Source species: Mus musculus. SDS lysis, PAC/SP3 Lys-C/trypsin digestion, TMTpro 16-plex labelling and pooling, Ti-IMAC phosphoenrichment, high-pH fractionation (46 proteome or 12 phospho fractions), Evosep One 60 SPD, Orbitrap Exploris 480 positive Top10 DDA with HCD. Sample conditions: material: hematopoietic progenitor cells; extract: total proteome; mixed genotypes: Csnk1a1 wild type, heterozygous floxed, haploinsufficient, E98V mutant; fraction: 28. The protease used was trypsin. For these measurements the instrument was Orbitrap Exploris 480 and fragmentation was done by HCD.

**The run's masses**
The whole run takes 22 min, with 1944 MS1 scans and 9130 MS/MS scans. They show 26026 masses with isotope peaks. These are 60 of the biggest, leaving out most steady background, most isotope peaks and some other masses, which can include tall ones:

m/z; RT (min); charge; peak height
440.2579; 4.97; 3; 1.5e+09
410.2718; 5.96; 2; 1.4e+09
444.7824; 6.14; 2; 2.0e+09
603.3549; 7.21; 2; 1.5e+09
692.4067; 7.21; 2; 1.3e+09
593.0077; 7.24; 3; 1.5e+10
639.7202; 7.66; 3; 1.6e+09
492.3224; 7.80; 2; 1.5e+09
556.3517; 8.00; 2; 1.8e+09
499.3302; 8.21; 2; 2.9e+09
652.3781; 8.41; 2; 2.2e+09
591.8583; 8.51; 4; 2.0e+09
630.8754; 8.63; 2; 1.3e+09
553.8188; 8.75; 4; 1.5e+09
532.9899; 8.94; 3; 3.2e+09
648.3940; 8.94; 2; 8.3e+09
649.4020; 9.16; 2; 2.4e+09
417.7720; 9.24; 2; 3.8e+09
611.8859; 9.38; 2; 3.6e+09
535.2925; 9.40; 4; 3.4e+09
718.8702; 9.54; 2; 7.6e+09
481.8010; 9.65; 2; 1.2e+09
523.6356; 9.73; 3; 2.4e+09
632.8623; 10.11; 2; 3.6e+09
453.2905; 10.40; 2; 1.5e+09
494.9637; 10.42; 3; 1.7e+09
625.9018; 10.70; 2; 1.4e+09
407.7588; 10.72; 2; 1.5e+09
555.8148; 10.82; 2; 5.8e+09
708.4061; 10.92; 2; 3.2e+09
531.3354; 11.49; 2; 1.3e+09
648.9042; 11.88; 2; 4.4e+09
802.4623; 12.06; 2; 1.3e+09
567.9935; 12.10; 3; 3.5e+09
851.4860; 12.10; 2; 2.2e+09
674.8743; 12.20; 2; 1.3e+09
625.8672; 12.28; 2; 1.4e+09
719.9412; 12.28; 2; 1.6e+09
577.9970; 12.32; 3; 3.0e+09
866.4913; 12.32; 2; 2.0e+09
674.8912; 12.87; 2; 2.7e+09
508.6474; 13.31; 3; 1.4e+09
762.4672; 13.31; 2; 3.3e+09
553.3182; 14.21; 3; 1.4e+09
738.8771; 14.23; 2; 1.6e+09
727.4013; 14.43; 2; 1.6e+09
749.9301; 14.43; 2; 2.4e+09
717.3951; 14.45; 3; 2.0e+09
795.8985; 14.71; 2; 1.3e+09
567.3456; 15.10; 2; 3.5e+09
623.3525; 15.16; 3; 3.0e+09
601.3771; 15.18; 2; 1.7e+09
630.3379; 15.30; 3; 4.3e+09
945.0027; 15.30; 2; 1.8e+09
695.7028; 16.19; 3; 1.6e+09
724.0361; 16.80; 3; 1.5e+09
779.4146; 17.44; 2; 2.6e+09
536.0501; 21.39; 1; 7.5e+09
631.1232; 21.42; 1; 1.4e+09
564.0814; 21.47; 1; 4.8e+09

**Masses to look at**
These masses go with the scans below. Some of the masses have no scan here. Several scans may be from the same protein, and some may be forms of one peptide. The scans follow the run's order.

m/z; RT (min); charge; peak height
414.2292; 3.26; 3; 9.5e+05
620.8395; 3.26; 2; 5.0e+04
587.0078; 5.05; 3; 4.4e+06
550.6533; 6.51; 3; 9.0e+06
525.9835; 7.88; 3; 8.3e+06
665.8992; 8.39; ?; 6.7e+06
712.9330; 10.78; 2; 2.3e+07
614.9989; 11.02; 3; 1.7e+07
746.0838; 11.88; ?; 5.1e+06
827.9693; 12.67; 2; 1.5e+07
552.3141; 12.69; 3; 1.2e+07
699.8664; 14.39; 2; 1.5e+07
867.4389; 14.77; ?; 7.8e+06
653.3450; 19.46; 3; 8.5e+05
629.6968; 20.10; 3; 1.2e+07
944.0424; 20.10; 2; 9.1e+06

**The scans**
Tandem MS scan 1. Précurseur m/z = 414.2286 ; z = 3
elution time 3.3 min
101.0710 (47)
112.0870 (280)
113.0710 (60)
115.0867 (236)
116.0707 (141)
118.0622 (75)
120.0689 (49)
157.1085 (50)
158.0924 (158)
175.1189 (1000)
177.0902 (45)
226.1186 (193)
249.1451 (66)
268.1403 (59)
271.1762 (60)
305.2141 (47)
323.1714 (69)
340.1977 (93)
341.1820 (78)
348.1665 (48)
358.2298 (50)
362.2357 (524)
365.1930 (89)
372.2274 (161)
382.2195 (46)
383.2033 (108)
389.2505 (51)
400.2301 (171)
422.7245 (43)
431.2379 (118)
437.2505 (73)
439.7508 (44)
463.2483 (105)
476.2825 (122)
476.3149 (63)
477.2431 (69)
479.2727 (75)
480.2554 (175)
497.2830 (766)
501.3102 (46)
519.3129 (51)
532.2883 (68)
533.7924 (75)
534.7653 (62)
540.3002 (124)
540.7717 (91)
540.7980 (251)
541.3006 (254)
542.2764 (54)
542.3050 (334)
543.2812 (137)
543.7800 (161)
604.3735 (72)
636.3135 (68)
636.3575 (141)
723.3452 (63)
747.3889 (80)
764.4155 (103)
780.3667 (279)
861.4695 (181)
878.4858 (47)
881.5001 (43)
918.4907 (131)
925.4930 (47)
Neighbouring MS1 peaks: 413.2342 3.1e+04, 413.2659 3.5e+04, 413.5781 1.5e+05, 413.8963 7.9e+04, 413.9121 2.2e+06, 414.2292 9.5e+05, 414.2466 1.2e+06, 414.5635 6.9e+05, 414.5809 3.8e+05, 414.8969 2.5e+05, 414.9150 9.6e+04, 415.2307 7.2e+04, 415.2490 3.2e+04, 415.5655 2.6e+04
Candidates, best first:
- (tmtpro)-RGSC(cam)STIR (firm, 99%)
Protein: Ribosomal L1 domain-containing protein 1 (Rsl1d1, Q8BVY0)
Peak labels: 112.0870 [R-NH3 immonium]; 157.1085 [y1-H2O]; 158.0924 [y1-NH3]; 175.1189 [y1]; 271.1762 [y2-NH3]; 305.2141 [tag ion]; 372.2274 [y3-NH3]; 383.2033 [b4++]; 389.2505 [y3]; 476.2825 [y4]; 477.2431 [b6++]; 501.3102 [b2-NH3]; 636.3135 [y5]; 723.3452 [y6]; 747.3889 [b4-H2O]; 780.3667 [y7]

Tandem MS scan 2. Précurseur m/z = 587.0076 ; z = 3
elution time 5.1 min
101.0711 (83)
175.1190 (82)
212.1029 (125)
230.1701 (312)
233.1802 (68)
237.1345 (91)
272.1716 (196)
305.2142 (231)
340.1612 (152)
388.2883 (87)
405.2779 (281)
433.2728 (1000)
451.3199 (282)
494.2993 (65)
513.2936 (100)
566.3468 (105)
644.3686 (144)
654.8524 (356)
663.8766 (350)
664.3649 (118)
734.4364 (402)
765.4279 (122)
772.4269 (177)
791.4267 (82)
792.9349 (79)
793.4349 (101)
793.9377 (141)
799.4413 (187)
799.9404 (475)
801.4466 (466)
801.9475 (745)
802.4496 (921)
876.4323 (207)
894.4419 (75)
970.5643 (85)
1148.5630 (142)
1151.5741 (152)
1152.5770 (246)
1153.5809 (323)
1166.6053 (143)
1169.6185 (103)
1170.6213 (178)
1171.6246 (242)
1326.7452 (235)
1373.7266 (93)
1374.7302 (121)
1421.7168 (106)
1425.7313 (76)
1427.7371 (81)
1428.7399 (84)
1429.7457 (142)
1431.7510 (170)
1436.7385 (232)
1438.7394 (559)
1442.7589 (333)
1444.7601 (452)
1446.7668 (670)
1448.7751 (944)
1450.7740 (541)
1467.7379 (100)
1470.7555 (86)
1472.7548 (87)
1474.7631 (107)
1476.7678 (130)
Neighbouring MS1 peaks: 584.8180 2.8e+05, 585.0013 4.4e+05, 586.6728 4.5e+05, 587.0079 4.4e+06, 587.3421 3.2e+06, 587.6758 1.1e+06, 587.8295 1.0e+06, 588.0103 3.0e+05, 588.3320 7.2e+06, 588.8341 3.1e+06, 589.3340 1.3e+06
Candidates, best first:
- (tmtpro)-QPNQPRPADK(tmtpro) (good, 85%)
- something else (speculative, 15%)
Protein: RNA binding motif protein 6 (Rbm6, S4R1W5)
Peak labels: 101.0711 [Q immonium]; 305.2142 [tag ion]; 340.1612 [internal PNQ]; 405.2779 [a1]; 433.2728 [b1]; 451.3199 [y1]; 494.2993 [y6++]; 513.2936 [b6++]; 566.3468 [y2]; 644.3686 [b3]; 654.8524 [b9++]; 663.8766 [y9++]; 734.4364 [y4]; 772.4269 [b4]; 970.5643 [y6-NH3]; 1326.7452 [y9]

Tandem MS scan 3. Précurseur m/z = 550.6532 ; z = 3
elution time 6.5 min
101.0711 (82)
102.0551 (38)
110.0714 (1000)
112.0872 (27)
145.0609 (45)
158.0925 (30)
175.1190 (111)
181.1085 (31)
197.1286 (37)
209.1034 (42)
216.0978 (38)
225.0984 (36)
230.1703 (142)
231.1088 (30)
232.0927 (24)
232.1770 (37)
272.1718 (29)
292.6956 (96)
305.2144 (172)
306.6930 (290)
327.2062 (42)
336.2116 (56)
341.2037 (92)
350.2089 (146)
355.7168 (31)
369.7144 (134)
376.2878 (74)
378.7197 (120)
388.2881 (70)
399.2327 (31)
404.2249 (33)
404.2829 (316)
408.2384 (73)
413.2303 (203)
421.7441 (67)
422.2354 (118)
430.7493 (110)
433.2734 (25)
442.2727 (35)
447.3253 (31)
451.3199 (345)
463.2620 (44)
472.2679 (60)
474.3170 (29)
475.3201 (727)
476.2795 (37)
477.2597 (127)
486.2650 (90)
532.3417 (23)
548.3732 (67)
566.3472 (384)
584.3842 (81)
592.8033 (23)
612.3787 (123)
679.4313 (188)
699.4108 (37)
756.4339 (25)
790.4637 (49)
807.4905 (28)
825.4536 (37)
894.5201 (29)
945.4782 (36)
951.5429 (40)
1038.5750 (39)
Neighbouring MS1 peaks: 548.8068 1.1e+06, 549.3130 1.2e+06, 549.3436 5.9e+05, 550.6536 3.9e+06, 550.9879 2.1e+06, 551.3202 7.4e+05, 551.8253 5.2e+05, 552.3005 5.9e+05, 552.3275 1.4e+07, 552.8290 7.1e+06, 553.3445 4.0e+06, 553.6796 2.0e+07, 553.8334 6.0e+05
Candidates, best first:
- (tmtpro)-VAHSGSQIDK(tmtpro) (firm, 99%)
Protein: Isoform 2 of SCY1-like protein 2 (Scyl2, Q8CFE4-2)
Peak labels: 101.0711 [Q immonium]; 110.0714 [H immonium]; 145.0609 [internal SG]; 181.1085 [internal AH-CO]; 209.1034 [internal AH]; 216.0978 [internal SQ]; 225.0984 [internal HS]; 232.0927 [internal SGS]; 305.2144 [tag ion]; 306.6930 [b3++]; 341.2037 [b4-H2O++]; 350.2089 [b4++]; 369.7144 [b5-H2O++]; 376.2878 [a1]; 378.7197 [b5++]; 404.2829 [b1]; 413.2303 [b6-H2O++]; 422.2354 [b6++]; 447.3253 [a2]; 451.3199 [y1]; 475.3201 [b2]; 476.2795 [y6++]; 477.2597 [b7-H2O++]; 486.2650 [b7++]; 566.3472 [y2]; 584.3842 [a3]; 612.3787 [b3]; 679.4313 [y3]; 699.4108 [b4]; 756.4339 [b5]; 790.4637 [y4-NH3]; 807.4905 [y4]; 825.4536 [b6-H2O]; 894.5201 [y5]; 951.5429 [y6]; 1038.5750 [y7]

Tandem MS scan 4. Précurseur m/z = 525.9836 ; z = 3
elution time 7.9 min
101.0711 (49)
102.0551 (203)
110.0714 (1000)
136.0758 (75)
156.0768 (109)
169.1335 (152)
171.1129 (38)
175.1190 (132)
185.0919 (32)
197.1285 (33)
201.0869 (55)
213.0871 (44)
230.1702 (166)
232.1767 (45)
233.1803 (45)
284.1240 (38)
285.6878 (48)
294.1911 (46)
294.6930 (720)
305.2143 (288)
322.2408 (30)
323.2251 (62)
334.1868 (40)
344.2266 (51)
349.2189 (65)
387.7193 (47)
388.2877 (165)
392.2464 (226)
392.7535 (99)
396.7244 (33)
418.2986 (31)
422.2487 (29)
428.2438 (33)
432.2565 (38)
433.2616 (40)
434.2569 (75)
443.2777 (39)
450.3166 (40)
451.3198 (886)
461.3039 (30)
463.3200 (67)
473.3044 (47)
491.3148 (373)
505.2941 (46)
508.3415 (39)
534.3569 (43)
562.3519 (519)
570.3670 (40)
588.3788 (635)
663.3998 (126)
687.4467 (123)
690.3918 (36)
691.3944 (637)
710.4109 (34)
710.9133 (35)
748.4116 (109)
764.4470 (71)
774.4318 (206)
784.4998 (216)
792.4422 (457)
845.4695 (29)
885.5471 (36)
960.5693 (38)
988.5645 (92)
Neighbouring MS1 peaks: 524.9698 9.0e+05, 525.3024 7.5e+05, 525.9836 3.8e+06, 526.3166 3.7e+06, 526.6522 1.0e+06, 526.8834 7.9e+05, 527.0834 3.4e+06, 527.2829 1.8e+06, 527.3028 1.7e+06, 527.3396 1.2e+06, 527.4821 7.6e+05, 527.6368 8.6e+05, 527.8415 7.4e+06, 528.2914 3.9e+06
Candidates, best first:
- (tmtpro)-SVAETPVHK(tmtpro) (firm, 99%)
Protein: Treslin (Ticrr, Q8BQ33)
Peak labels: 102.0551 [E immonium]; 110.0714 [H immonium]; 169.1335 [internal PV-CO]; 171.1129 [internal VA]; 197.1285 [internal PV]; 201.0869 [internal AE]; 294.6930 [y2++]; 305.2143 [tag ion]; 334.1868 [internal PVH]; 344.2266 [y3++]; 392.2464 [b1]; 392.7535 [y4++]; 443.2777 [y5++]; 451.3198 [y1]; 463.3200 [a2]; 473.3044 [b2-H2O]; 491.3148 [b2]; 534.3569 [a3]; 562.3519 [b3]; 570.3670 [y2-H2O]; 588.3788 [y2]; 663.3998 [a4]; 687.4467 [y3]; 691.3944 [b4]; 764.4470 [a5]; 774.4318 [b5-H2O]; 784.4998 [y4]; 792.4422 [b5]; 885.5471 [y5]; 960.5693 [a7]; 988.5645 [b7]

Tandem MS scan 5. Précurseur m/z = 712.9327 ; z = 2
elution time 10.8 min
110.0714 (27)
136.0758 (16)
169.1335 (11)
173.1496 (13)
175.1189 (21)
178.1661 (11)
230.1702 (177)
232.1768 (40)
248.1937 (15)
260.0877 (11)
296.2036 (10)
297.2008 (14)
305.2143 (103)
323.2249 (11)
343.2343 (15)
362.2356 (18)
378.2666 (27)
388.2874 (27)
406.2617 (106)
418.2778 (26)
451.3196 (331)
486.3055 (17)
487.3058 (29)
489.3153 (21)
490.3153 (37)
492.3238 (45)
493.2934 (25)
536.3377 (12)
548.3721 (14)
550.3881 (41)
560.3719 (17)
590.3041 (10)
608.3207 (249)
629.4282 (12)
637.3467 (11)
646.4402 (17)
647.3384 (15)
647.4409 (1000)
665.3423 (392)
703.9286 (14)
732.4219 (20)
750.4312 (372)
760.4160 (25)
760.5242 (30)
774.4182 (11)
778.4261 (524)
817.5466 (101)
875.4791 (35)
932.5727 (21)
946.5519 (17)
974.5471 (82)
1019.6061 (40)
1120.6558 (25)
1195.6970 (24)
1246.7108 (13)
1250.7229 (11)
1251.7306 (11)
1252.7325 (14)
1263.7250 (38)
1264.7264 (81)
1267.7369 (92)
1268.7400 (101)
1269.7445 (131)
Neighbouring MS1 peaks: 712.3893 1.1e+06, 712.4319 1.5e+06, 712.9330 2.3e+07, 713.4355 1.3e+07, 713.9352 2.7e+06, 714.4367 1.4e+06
Candidates, best first:
- (tmtpro)-TSDGIPVK(tmtpro) (firm, 99%)
Protein: RNA binding motif protein 6 (Rbm6, S4R1W5)
Peak labels: 260.0877 [internal SDG]; 305.2143 [tag ion]; 378.2666 [a1]; 406.2617 [b1]; 451.3196 [y1]; 493.2934 [b2]; 550.3881 [y2]; 590.3041 [b3-H2O]; 608.3207 [b3]; 629.4282 [y3-H2O]; 637.3467 [a4]; 647.4409 [y3]; 665.3423 [b4]; 703.9286 [precursor-H2O++]; 750.4312 [a5]; 760.4160 [b5-H2O]; 760.5242 [y4]; 778.4261 [b5]; 817.5466 [y5]; 875.4791 [b6]; 932.5727 [y6]; 946.5519 [a7]; 974.5471 [b7]; 1019.6061 [y7]

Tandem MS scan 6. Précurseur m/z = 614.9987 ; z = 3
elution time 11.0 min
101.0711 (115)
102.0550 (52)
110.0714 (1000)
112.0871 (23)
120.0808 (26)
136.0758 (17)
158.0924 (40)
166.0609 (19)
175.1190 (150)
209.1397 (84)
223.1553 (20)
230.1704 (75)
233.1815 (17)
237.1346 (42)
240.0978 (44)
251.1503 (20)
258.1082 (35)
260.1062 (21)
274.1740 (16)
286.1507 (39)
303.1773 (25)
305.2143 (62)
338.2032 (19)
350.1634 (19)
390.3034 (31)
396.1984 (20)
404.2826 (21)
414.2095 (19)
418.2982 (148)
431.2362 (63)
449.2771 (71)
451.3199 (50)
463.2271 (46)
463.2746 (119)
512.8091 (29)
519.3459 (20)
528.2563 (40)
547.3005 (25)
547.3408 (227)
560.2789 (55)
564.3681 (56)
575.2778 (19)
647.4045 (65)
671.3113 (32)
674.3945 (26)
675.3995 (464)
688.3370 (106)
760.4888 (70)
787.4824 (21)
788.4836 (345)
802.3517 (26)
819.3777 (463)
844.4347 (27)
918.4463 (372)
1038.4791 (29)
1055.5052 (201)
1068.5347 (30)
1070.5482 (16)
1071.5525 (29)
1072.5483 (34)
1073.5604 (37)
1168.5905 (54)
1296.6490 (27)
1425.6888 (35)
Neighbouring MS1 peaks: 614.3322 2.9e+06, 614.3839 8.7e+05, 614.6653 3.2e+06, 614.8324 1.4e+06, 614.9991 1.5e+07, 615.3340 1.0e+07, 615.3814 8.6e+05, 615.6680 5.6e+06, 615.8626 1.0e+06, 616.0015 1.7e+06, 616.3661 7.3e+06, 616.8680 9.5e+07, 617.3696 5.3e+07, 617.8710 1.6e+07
Candidates, best first:
- (tmtpro)-LEQLHVMQEQQR (firm, 99%)
Protein: Isoform 2 of SCY1-like protein 2 (Scyl2, Q8CFE4-2) (or a close relative)
Peak labels: 101.0711 [Q immonium]; 102.0550 [E immonium]; 110.0714 [H immonium]; 112.0871 [R-NH3 immonium]; 158.0924 [y1-NH3]; 175.1190 [y1]; 209.1397 [internal HV-CO]; 223.1553 [internal LH-CO]; 237.1346 [internal HV]; 240.0978 [internal EQ-H2O]; 251.1503 [internal LH]; 258.1082 [internal EQ]; 260.1062 [internal MQ]; 286.1507 [y2-NH3]; 303.1773 [y2]; 305.2143 [tag ion]; 390.3034 [a1]; 414.2095 [y3-NH3]; 418.2982 [b1]; 431.2362 [y3]; 463.2746 [b5++]; 512.8091 [b6++]; 519.3459 [a2]; 528.2563 [y8++]; 547.3408 [b2]; 560.2789 [y4]; 647.4045 [a3]; 671.3113 [y5-NH3]; 675.3995 [b3]; 688.3370 [y5]; 760.4888 [a4]; 788.4836 [b4]; 802.3517 [y6-NH3]; 819.3777 [y6]; 918.4463 [y7]; 1038.4791 [y8-NH3]; 1055.5052 [y8]; 1168.5905 [y9]; 1296.6490 [y10]; 1425.6888 [y11]

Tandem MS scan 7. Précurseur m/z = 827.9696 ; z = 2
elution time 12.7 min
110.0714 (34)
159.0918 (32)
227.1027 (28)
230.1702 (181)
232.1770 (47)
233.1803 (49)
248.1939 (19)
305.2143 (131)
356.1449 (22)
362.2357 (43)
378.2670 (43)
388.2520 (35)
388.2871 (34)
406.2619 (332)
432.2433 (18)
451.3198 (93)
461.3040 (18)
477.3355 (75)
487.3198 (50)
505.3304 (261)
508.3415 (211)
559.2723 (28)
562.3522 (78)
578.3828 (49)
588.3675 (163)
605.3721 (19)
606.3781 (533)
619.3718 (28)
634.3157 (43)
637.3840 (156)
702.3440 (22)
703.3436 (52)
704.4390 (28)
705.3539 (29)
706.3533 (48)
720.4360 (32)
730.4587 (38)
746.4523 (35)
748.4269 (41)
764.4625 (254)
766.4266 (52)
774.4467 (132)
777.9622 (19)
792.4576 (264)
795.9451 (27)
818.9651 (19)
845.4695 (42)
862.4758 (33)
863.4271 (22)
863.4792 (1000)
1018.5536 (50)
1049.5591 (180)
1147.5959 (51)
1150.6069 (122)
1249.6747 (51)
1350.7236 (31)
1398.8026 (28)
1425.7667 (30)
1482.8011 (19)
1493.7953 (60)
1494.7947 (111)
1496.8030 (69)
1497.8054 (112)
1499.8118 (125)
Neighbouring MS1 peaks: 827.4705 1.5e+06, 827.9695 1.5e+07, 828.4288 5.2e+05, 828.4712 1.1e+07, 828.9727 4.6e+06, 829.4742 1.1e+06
Candidates, best first:
- (tmtpro)-TVTWPEEGK(tmtpro) (firm, 99%)
Protein: Serine/threonine-protein phosphatase 1 regulatory subunit 10 (Ppp1r10, Q80W00)
Peak labels: 159.0918 [W immonium]; 227.1027 [internal PE]; 305.2143 [tag ion]; 356.1449 [internal PEE]; 378.2670 [a1]; 406.2619 [b1]; 432.2433 [y5++]; 451.3198 [y1]; 477.3355 [a2]; 487.3198 [b2-H2O]; 505.3304 [b2]; 508.3415 [y2]; 578.3828 [a3]; 588.3675 [b3-H2O]; 606.3781 [b3]; 619.3718 [y3-H2O]; 637.3840 [y3]; 764.4625 [a4]; 766.4266 [y4]; 774.4467 [b4-H2O]; 792.4576 [b4]; 818.9651 [precursor-H2O++]; 845.4695 [y5-H2O]; 863.4792 [y5]; 1018.5536 [b6]; 1049.5591 [y6]; 1147.5959 [b7]; 1150.6069 [y7]; 1249.6747 [y8]

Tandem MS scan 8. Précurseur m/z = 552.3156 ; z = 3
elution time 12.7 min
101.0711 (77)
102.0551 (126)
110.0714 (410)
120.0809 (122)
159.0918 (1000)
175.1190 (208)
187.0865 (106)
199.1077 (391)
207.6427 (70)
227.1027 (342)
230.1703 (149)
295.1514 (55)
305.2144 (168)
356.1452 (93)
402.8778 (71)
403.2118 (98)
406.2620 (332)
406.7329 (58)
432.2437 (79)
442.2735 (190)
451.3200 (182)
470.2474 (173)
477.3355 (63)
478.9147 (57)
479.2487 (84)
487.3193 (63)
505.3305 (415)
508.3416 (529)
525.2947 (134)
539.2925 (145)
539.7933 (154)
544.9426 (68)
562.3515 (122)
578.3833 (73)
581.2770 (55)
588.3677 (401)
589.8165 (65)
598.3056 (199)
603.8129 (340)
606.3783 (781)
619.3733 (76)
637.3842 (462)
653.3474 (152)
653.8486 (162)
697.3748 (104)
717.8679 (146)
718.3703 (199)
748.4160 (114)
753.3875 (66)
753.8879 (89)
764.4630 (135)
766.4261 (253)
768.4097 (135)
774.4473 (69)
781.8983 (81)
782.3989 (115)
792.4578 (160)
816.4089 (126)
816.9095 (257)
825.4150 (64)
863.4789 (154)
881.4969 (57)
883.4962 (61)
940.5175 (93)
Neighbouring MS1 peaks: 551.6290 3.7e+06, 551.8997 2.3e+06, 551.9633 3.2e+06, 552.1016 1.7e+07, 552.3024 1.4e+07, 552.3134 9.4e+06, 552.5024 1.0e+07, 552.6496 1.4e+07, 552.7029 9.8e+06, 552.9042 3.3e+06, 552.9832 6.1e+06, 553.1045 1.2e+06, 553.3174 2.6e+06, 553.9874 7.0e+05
The same neutral mass as scan 7, at another charge and at about the same time. Recurring here: that scan's b3, b4, y1, y2, y3, y4, y5 and y5++.
Candidates, best first:
- (tmtpro)-TVTWPEEGK(tmtpro) (firm, 99%)
Protein: Serine/threonine-protein phosphatase 1 regulatory subunit 10 (Ppp1r10, Q80W00)
Peak labels: 102.0551 [E immonium]; 159.0918 [W immonium]; 199.1077 [internal PE-CO]; 227.1027 [internal PE]; 305.2144 [tag ion]; 356.1452 [internal PEE]; 406.2620 [b1]; 432.2437 [y5++]; 451.3200 [y1]; 477.3355 [a2]; 487.3193 [b2-H2O]; 505.3305 [b2]; 508.3416 [y2]; 578.3833 [a3]; 588.3677 [b3-H2O]; 606.3783 [b3]; 619.3733 [y3-H2O]; 637.3842 [y3]; 748.4160 [y4-H2O]; 764.4630 [a4]; 766.4261 [y4]; 774.4473 [b4-H2O]; 792.4578 [b4]; 863.4789 [y5]

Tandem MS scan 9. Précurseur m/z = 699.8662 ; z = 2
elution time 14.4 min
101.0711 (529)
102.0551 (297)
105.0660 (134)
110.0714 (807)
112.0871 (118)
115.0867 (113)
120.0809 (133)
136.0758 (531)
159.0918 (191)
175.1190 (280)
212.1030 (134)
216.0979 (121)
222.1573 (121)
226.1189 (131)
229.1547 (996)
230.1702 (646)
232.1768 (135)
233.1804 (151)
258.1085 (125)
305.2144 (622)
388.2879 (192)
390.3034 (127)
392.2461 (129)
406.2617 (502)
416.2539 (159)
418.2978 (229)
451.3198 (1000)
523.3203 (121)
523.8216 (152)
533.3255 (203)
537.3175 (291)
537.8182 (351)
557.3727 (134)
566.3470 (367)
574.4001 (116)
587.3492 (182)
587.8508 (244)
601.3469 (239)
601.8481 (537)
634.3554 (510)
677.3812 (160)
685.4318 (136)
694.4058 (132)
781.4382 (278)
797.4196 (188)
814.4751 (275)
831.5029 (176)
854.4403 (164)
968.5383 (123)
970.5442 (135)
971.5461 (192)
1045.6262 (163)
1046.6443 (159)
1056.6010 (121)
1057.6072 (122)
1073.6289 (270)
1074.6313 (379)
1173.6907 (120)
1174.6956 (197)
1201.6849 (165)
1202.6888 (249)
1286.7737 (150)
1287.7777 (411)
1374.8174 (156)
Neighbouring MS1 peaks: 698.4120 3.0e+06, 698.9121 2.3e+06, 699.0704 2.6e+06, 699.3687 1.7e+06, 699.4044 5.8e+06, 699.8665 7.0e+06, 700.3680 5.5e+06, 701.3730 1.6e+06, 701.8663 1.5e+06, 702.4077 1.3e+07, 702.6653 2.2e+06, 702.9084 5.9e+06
Candidates, best first: unknown

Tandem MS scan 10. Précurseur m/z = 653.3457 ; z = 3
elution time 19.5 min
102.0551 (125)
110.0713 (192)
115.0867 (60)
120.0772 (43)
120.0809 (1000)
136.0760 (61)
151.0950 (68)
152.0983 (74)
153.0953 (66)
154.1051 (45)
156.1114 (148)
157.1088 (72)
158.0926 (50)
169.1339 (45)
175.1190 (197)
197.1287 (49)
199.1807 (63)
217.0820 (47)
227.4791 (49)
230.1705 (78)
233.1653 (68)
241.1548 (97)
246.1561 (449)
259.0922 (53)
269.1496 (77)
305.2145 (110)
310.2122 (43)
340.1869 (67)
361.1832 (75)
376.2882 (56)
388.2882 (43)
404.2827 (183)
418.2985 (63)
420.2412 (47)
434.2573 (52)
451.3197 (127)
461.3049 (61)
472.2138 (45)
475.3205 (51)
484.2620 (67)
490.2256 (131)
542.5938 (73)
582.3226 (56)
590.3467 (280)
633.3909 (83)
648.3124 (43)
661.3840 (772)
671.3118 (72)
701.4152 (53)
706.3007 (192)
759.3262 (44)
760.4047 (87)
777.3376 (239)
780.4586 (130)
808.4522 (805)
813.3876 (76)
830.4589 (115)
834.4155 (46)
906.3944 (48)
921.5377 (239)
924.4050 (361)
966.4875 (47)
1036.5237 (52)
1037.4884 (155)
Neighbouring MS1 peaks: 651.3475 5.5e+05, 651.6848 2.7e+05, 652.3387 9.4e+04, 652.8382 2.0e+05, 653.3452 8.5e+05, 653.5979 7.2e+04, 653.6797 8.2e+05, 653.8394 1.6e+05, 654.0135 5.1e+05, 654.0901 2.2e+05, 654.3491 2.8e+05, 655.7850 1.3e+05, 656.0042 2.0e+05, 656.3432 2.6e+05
Candidates, best first:
- (tmtpro)-VGEAFIIFATDEDAR (firm, 99%)
Protein: RNA-binding protein 12B-A (Rbm12b1, Q80YR9) (or a close relative)
Peak labels: 102.0551 [E immonium]; 120.0809 [F immonium]; 157.1088 [y1-H2O]; 158.0926 [y1-NH3]; 175.1190 [y1]; 217.0820 [internal TD]; 246.1561 [y2]; 305.2145 [tag ion]; 361.1832 [y3]; 376.2882 [a1]; 404.2827 [b1]; 461.3049 [b2]; 472.2138 [y4-H2O]; 490.2256 [y4]; 590.3467 [b3]; 633.3909 [a4]; 661.3840 [b4]; 706.3007 [y6]; 759.3262 [y7-H2O]; 777.3376 [y7]; 780.4586 [a5]; 808.4522 [b5]; 906.3944 [y8-H2O]; 921.5377 [b6]; 924.4050 [y8]; 1037.4884 [y9]

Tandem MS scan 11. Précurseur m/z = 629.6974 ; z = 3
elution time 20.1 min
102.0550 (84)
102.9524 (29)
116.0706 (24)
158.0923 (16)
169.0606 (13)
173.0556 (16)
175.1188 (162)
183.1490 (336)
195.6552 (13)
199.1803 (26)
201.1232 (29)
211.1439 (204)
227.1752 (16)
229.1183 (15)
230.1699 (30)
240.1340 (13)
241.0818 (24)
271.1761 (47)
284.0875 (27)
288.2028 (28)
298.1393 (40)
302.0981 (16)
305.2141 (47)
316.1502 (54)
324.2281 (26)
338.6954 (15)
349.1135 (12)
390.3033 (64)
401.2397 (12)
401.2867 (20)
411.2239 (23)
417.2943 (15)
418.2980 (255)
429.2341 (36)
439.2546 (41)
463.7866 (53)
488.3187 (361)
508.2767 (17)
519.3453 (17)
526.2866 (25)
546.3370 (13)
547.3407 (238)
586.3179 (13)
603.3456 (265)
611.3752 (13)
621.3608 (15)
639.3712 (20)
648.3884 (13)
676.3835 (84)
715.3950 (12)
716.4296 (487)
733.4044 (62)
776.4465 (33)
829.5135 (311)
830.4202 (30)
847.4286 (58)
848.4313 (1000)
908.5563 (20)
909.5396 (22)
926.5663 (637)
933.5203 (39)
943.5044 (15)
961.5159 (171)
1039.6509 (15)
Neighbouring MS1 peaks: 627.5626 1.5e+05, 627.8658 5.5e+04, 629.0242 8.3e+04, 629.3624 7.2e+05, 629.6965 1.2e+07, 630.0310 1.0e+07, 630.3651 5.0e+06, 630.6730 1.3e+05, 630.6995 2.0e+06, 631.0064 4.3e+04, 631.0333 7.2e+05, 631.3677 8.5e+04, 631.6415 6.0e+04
Candidates, best first:
- (tmtpro)-IEEGDLPLIDSLIR (firm, 99%)
Protein: Protein SAAL1 (Saal1, Q9D2C2)
Peak labels: 102.0550 [E immonium]; 158.0923 [y1-NH3]; 173.0556 [internal GD]; 175.1188 [y1]; 183.1490 [internal LP-CO]; 199.1803 [internal LI-CO]; 201.1232 [internal SL]; 211.1439 [internal LP]; 227.1752 [internal LI]; 229.1183 [internal DL]; 271.1761 [y2-NH3]; 284.0875 [internal EGD-H2O]; 288.2028 [y2]; 298.1393 [internal IDS-H2O]; 302.0981 [internal EGD]; 305.2141 [tag ion]; 316.1502 [internal IDS]; 324.2281 [internal LPL]; 390.3033 [a1]; 401.2867 [y3]; 418.2980 [b1]; 429.2341 [internal LIDS]; 439.2546 [internal DLPL]; 463.7866 [y8++]; 488.3187 [y4]; 519.3453 [a2]; 526.2866 [internal PLIDS]; 547.3407 [b2]; 586.3179 [y5-NH3]; 603.3456 [y5]; 639.3712 [internal PLIDSL]; 648.3884 [a3]; 676.3835 [b3]; 715.3950 [b4-H2O]; 716.4296 [y6]; 733.4044 [b4]; 829.5135 [y7]; 830.4202 [b5-H2O]; 848.4313 [b5]; 908.5563 [y8-H2O]; 909.5396 [y8-NH3]; 926.5663 [y8]; 933.5203 [a6]; 943.5044 [b6-H2O]; 961.5159 [b6]; 1039.6509 [y9]

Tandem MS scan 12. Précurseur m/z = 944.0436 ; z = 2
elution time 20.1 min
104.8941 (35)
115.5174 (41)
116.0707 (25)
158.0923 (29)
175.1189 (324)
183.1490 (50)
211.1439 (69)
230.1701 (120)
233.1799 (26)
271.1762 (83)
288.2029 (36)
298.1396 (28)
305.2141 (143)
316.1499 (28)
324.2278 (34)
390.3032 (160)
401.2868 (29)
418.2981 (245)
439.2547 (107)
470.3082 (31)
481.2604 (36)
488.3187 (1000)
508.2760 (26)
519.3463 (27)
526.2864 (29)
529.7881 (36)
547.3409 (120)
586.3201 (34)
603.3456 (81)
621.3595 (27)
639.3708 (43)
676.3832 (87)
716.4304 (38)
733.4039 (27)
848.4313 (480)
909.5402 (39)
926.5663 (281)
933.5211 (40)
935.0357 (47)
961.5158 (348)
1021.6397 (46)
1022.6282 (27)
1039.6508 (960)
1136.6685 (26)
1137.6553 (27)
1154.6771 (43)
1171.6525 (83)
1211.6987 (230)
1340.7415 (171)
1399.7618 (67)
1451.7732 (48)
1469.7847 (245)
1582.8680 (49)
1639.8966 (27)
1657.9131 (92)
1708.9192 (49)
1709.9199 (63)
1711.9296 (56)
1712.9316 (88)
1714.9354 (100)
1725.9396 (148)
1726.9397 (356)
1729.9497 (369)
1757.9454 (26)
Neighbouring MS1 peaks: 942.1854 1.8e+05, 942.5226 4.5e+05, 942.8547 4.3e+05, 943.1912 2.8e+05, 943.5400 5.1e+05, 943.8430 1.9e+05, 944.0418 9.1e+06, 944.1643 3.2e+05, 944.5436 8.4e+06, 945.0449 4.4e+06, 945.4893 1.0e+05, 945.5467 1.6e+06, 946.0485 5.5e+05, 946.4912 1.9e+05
Same neutral mass as scan 11, in a different charge state and at about the same time. Shared peaks include scan 11's y1, y2, y3, y4, y5, y6, y8 and y9.
Candidates, best first:
- (tmtpro)-IEEGDLPLIDSLIR (firm, 99%)
Protein: Protein SAAL1 (Saal1, Q9D2C2)
Peak labels: 158.0923 [y1-NH3]; 175.1189 [y1]; 183.1490 [internal LP-CO]; 211.1439 [internal LP]; 271.1762 [y2-NH3]; 288.2029 [y2]; 298.1396 [internal IDS-H2O]; 305.2141 [tag ion]; 316.1499 [internal IDS]; 324.2278 [internal LPL]; 390.3032 [a1]; 401.2868 [y3]; 418.2981 [b1]; 439.2547 [internal DLPL]; 470.3082 [y4-H2O]; 488.3187 [y4]; 519.3463 [a2]; 526.2864 [internal PLIDS]; 547.3409 [b2]; 586.3201 [y5-NH3]; 603.3456 [y5]; 639.3708 [internal PLIDSL]; 676.3832 [b3]; 716.4304 [y6]; 733.4039 [b4]; 848.4313 [b5]; 909.5402 [y8-NH3]; 926.5663 [y8]; 933.5211 [a6]; 935.0357 [precursor-H2O++]; 961.5158 [b6]; 1021.6397 [y9-H2O]; 1022.6282 [y9-NH3]; 1039.6508 [y9]; 1136.6685 [y10-H2O]; 1137.6553 [y10-NH3]; 1154.6771 [y10]; 1171.6525 [b8]; 1211.6987 [y11]; 1340.7415 [y12]; 1399.7618 [b10]; 1451.7732 [y13-H2O]; 1469.7847 [y13]

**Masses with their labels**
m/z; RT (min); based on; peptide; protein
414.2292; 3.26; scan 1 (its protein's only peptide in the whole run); (tmtpro)-RGSC(cam)STIR; Rsl1d1 (rests on one peptide)
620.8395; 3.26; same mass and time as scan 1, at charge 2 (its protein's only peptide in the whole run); (tmtpro)-RGSC(cam)STIR; Rsl1d1 (rests on one peptide)
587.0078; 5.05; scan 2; (tmtpro)-QPNQPRPADK(tmtpro); Rbm6
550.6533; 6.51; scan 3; (tmtpro)-VAHSGSQIDK(tmtpro); Scyl2
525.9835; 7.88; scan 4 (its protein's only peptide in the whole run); (tmtpro)-SVAETPVHK(tmtpro); Ticrr (rests on one peptide)
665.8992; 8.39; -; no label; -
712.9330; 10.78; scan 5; (tmtpro)-TSDGIPVK(tmtpro); Rbm6
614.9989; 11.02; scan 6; (tmtpro)-LEQLHVMQEQQR; Scyl2 (or a close relative)
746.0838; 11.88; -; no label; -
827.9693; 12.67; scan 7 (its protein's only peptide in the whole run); (tmtpro)-TVTWPEEGK(tmtpro); Ppp1r10 (rests on one peptide)
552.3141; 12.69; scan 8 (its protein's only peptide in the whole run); (tmtpro)-TVTWPEEGK(tmtpro); Ppp1r10 (rests on one peptide)
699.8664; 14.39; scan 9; no label; -
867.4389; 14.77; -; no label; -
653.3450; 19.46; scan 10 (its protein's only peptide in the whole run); (tmtpro)-VGEAFIIFATDEDAR; Rbm12b1 (or a close relative) (rests on one peptide)
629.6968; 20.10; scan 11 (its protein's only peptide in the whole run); (tmtpro)-IEEGDLPLIDSLIR; Saal1 (rests on one peptide)
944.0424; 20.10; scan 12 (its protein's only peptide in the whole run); (tmtpro)-IEEGDLPLIDSLIR; Saal1 (rests on one peptide)

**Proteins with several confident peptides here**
- Scans 2 and 5: 2 peptides of RNA binding motif protein 6 (Rbm6, S4R1W5). These scans cover residues 478-485 and 588-597 of its 1118 residues.
- Scans 3 and 6: 2 peptides of Isoform 2 of SCY1-like protein 2 (Scyl2, Q8CFE4-2). These scans cover residues 187-198 and 214-223 of its 506 residues. 1 of the peptides could also come from a close relative.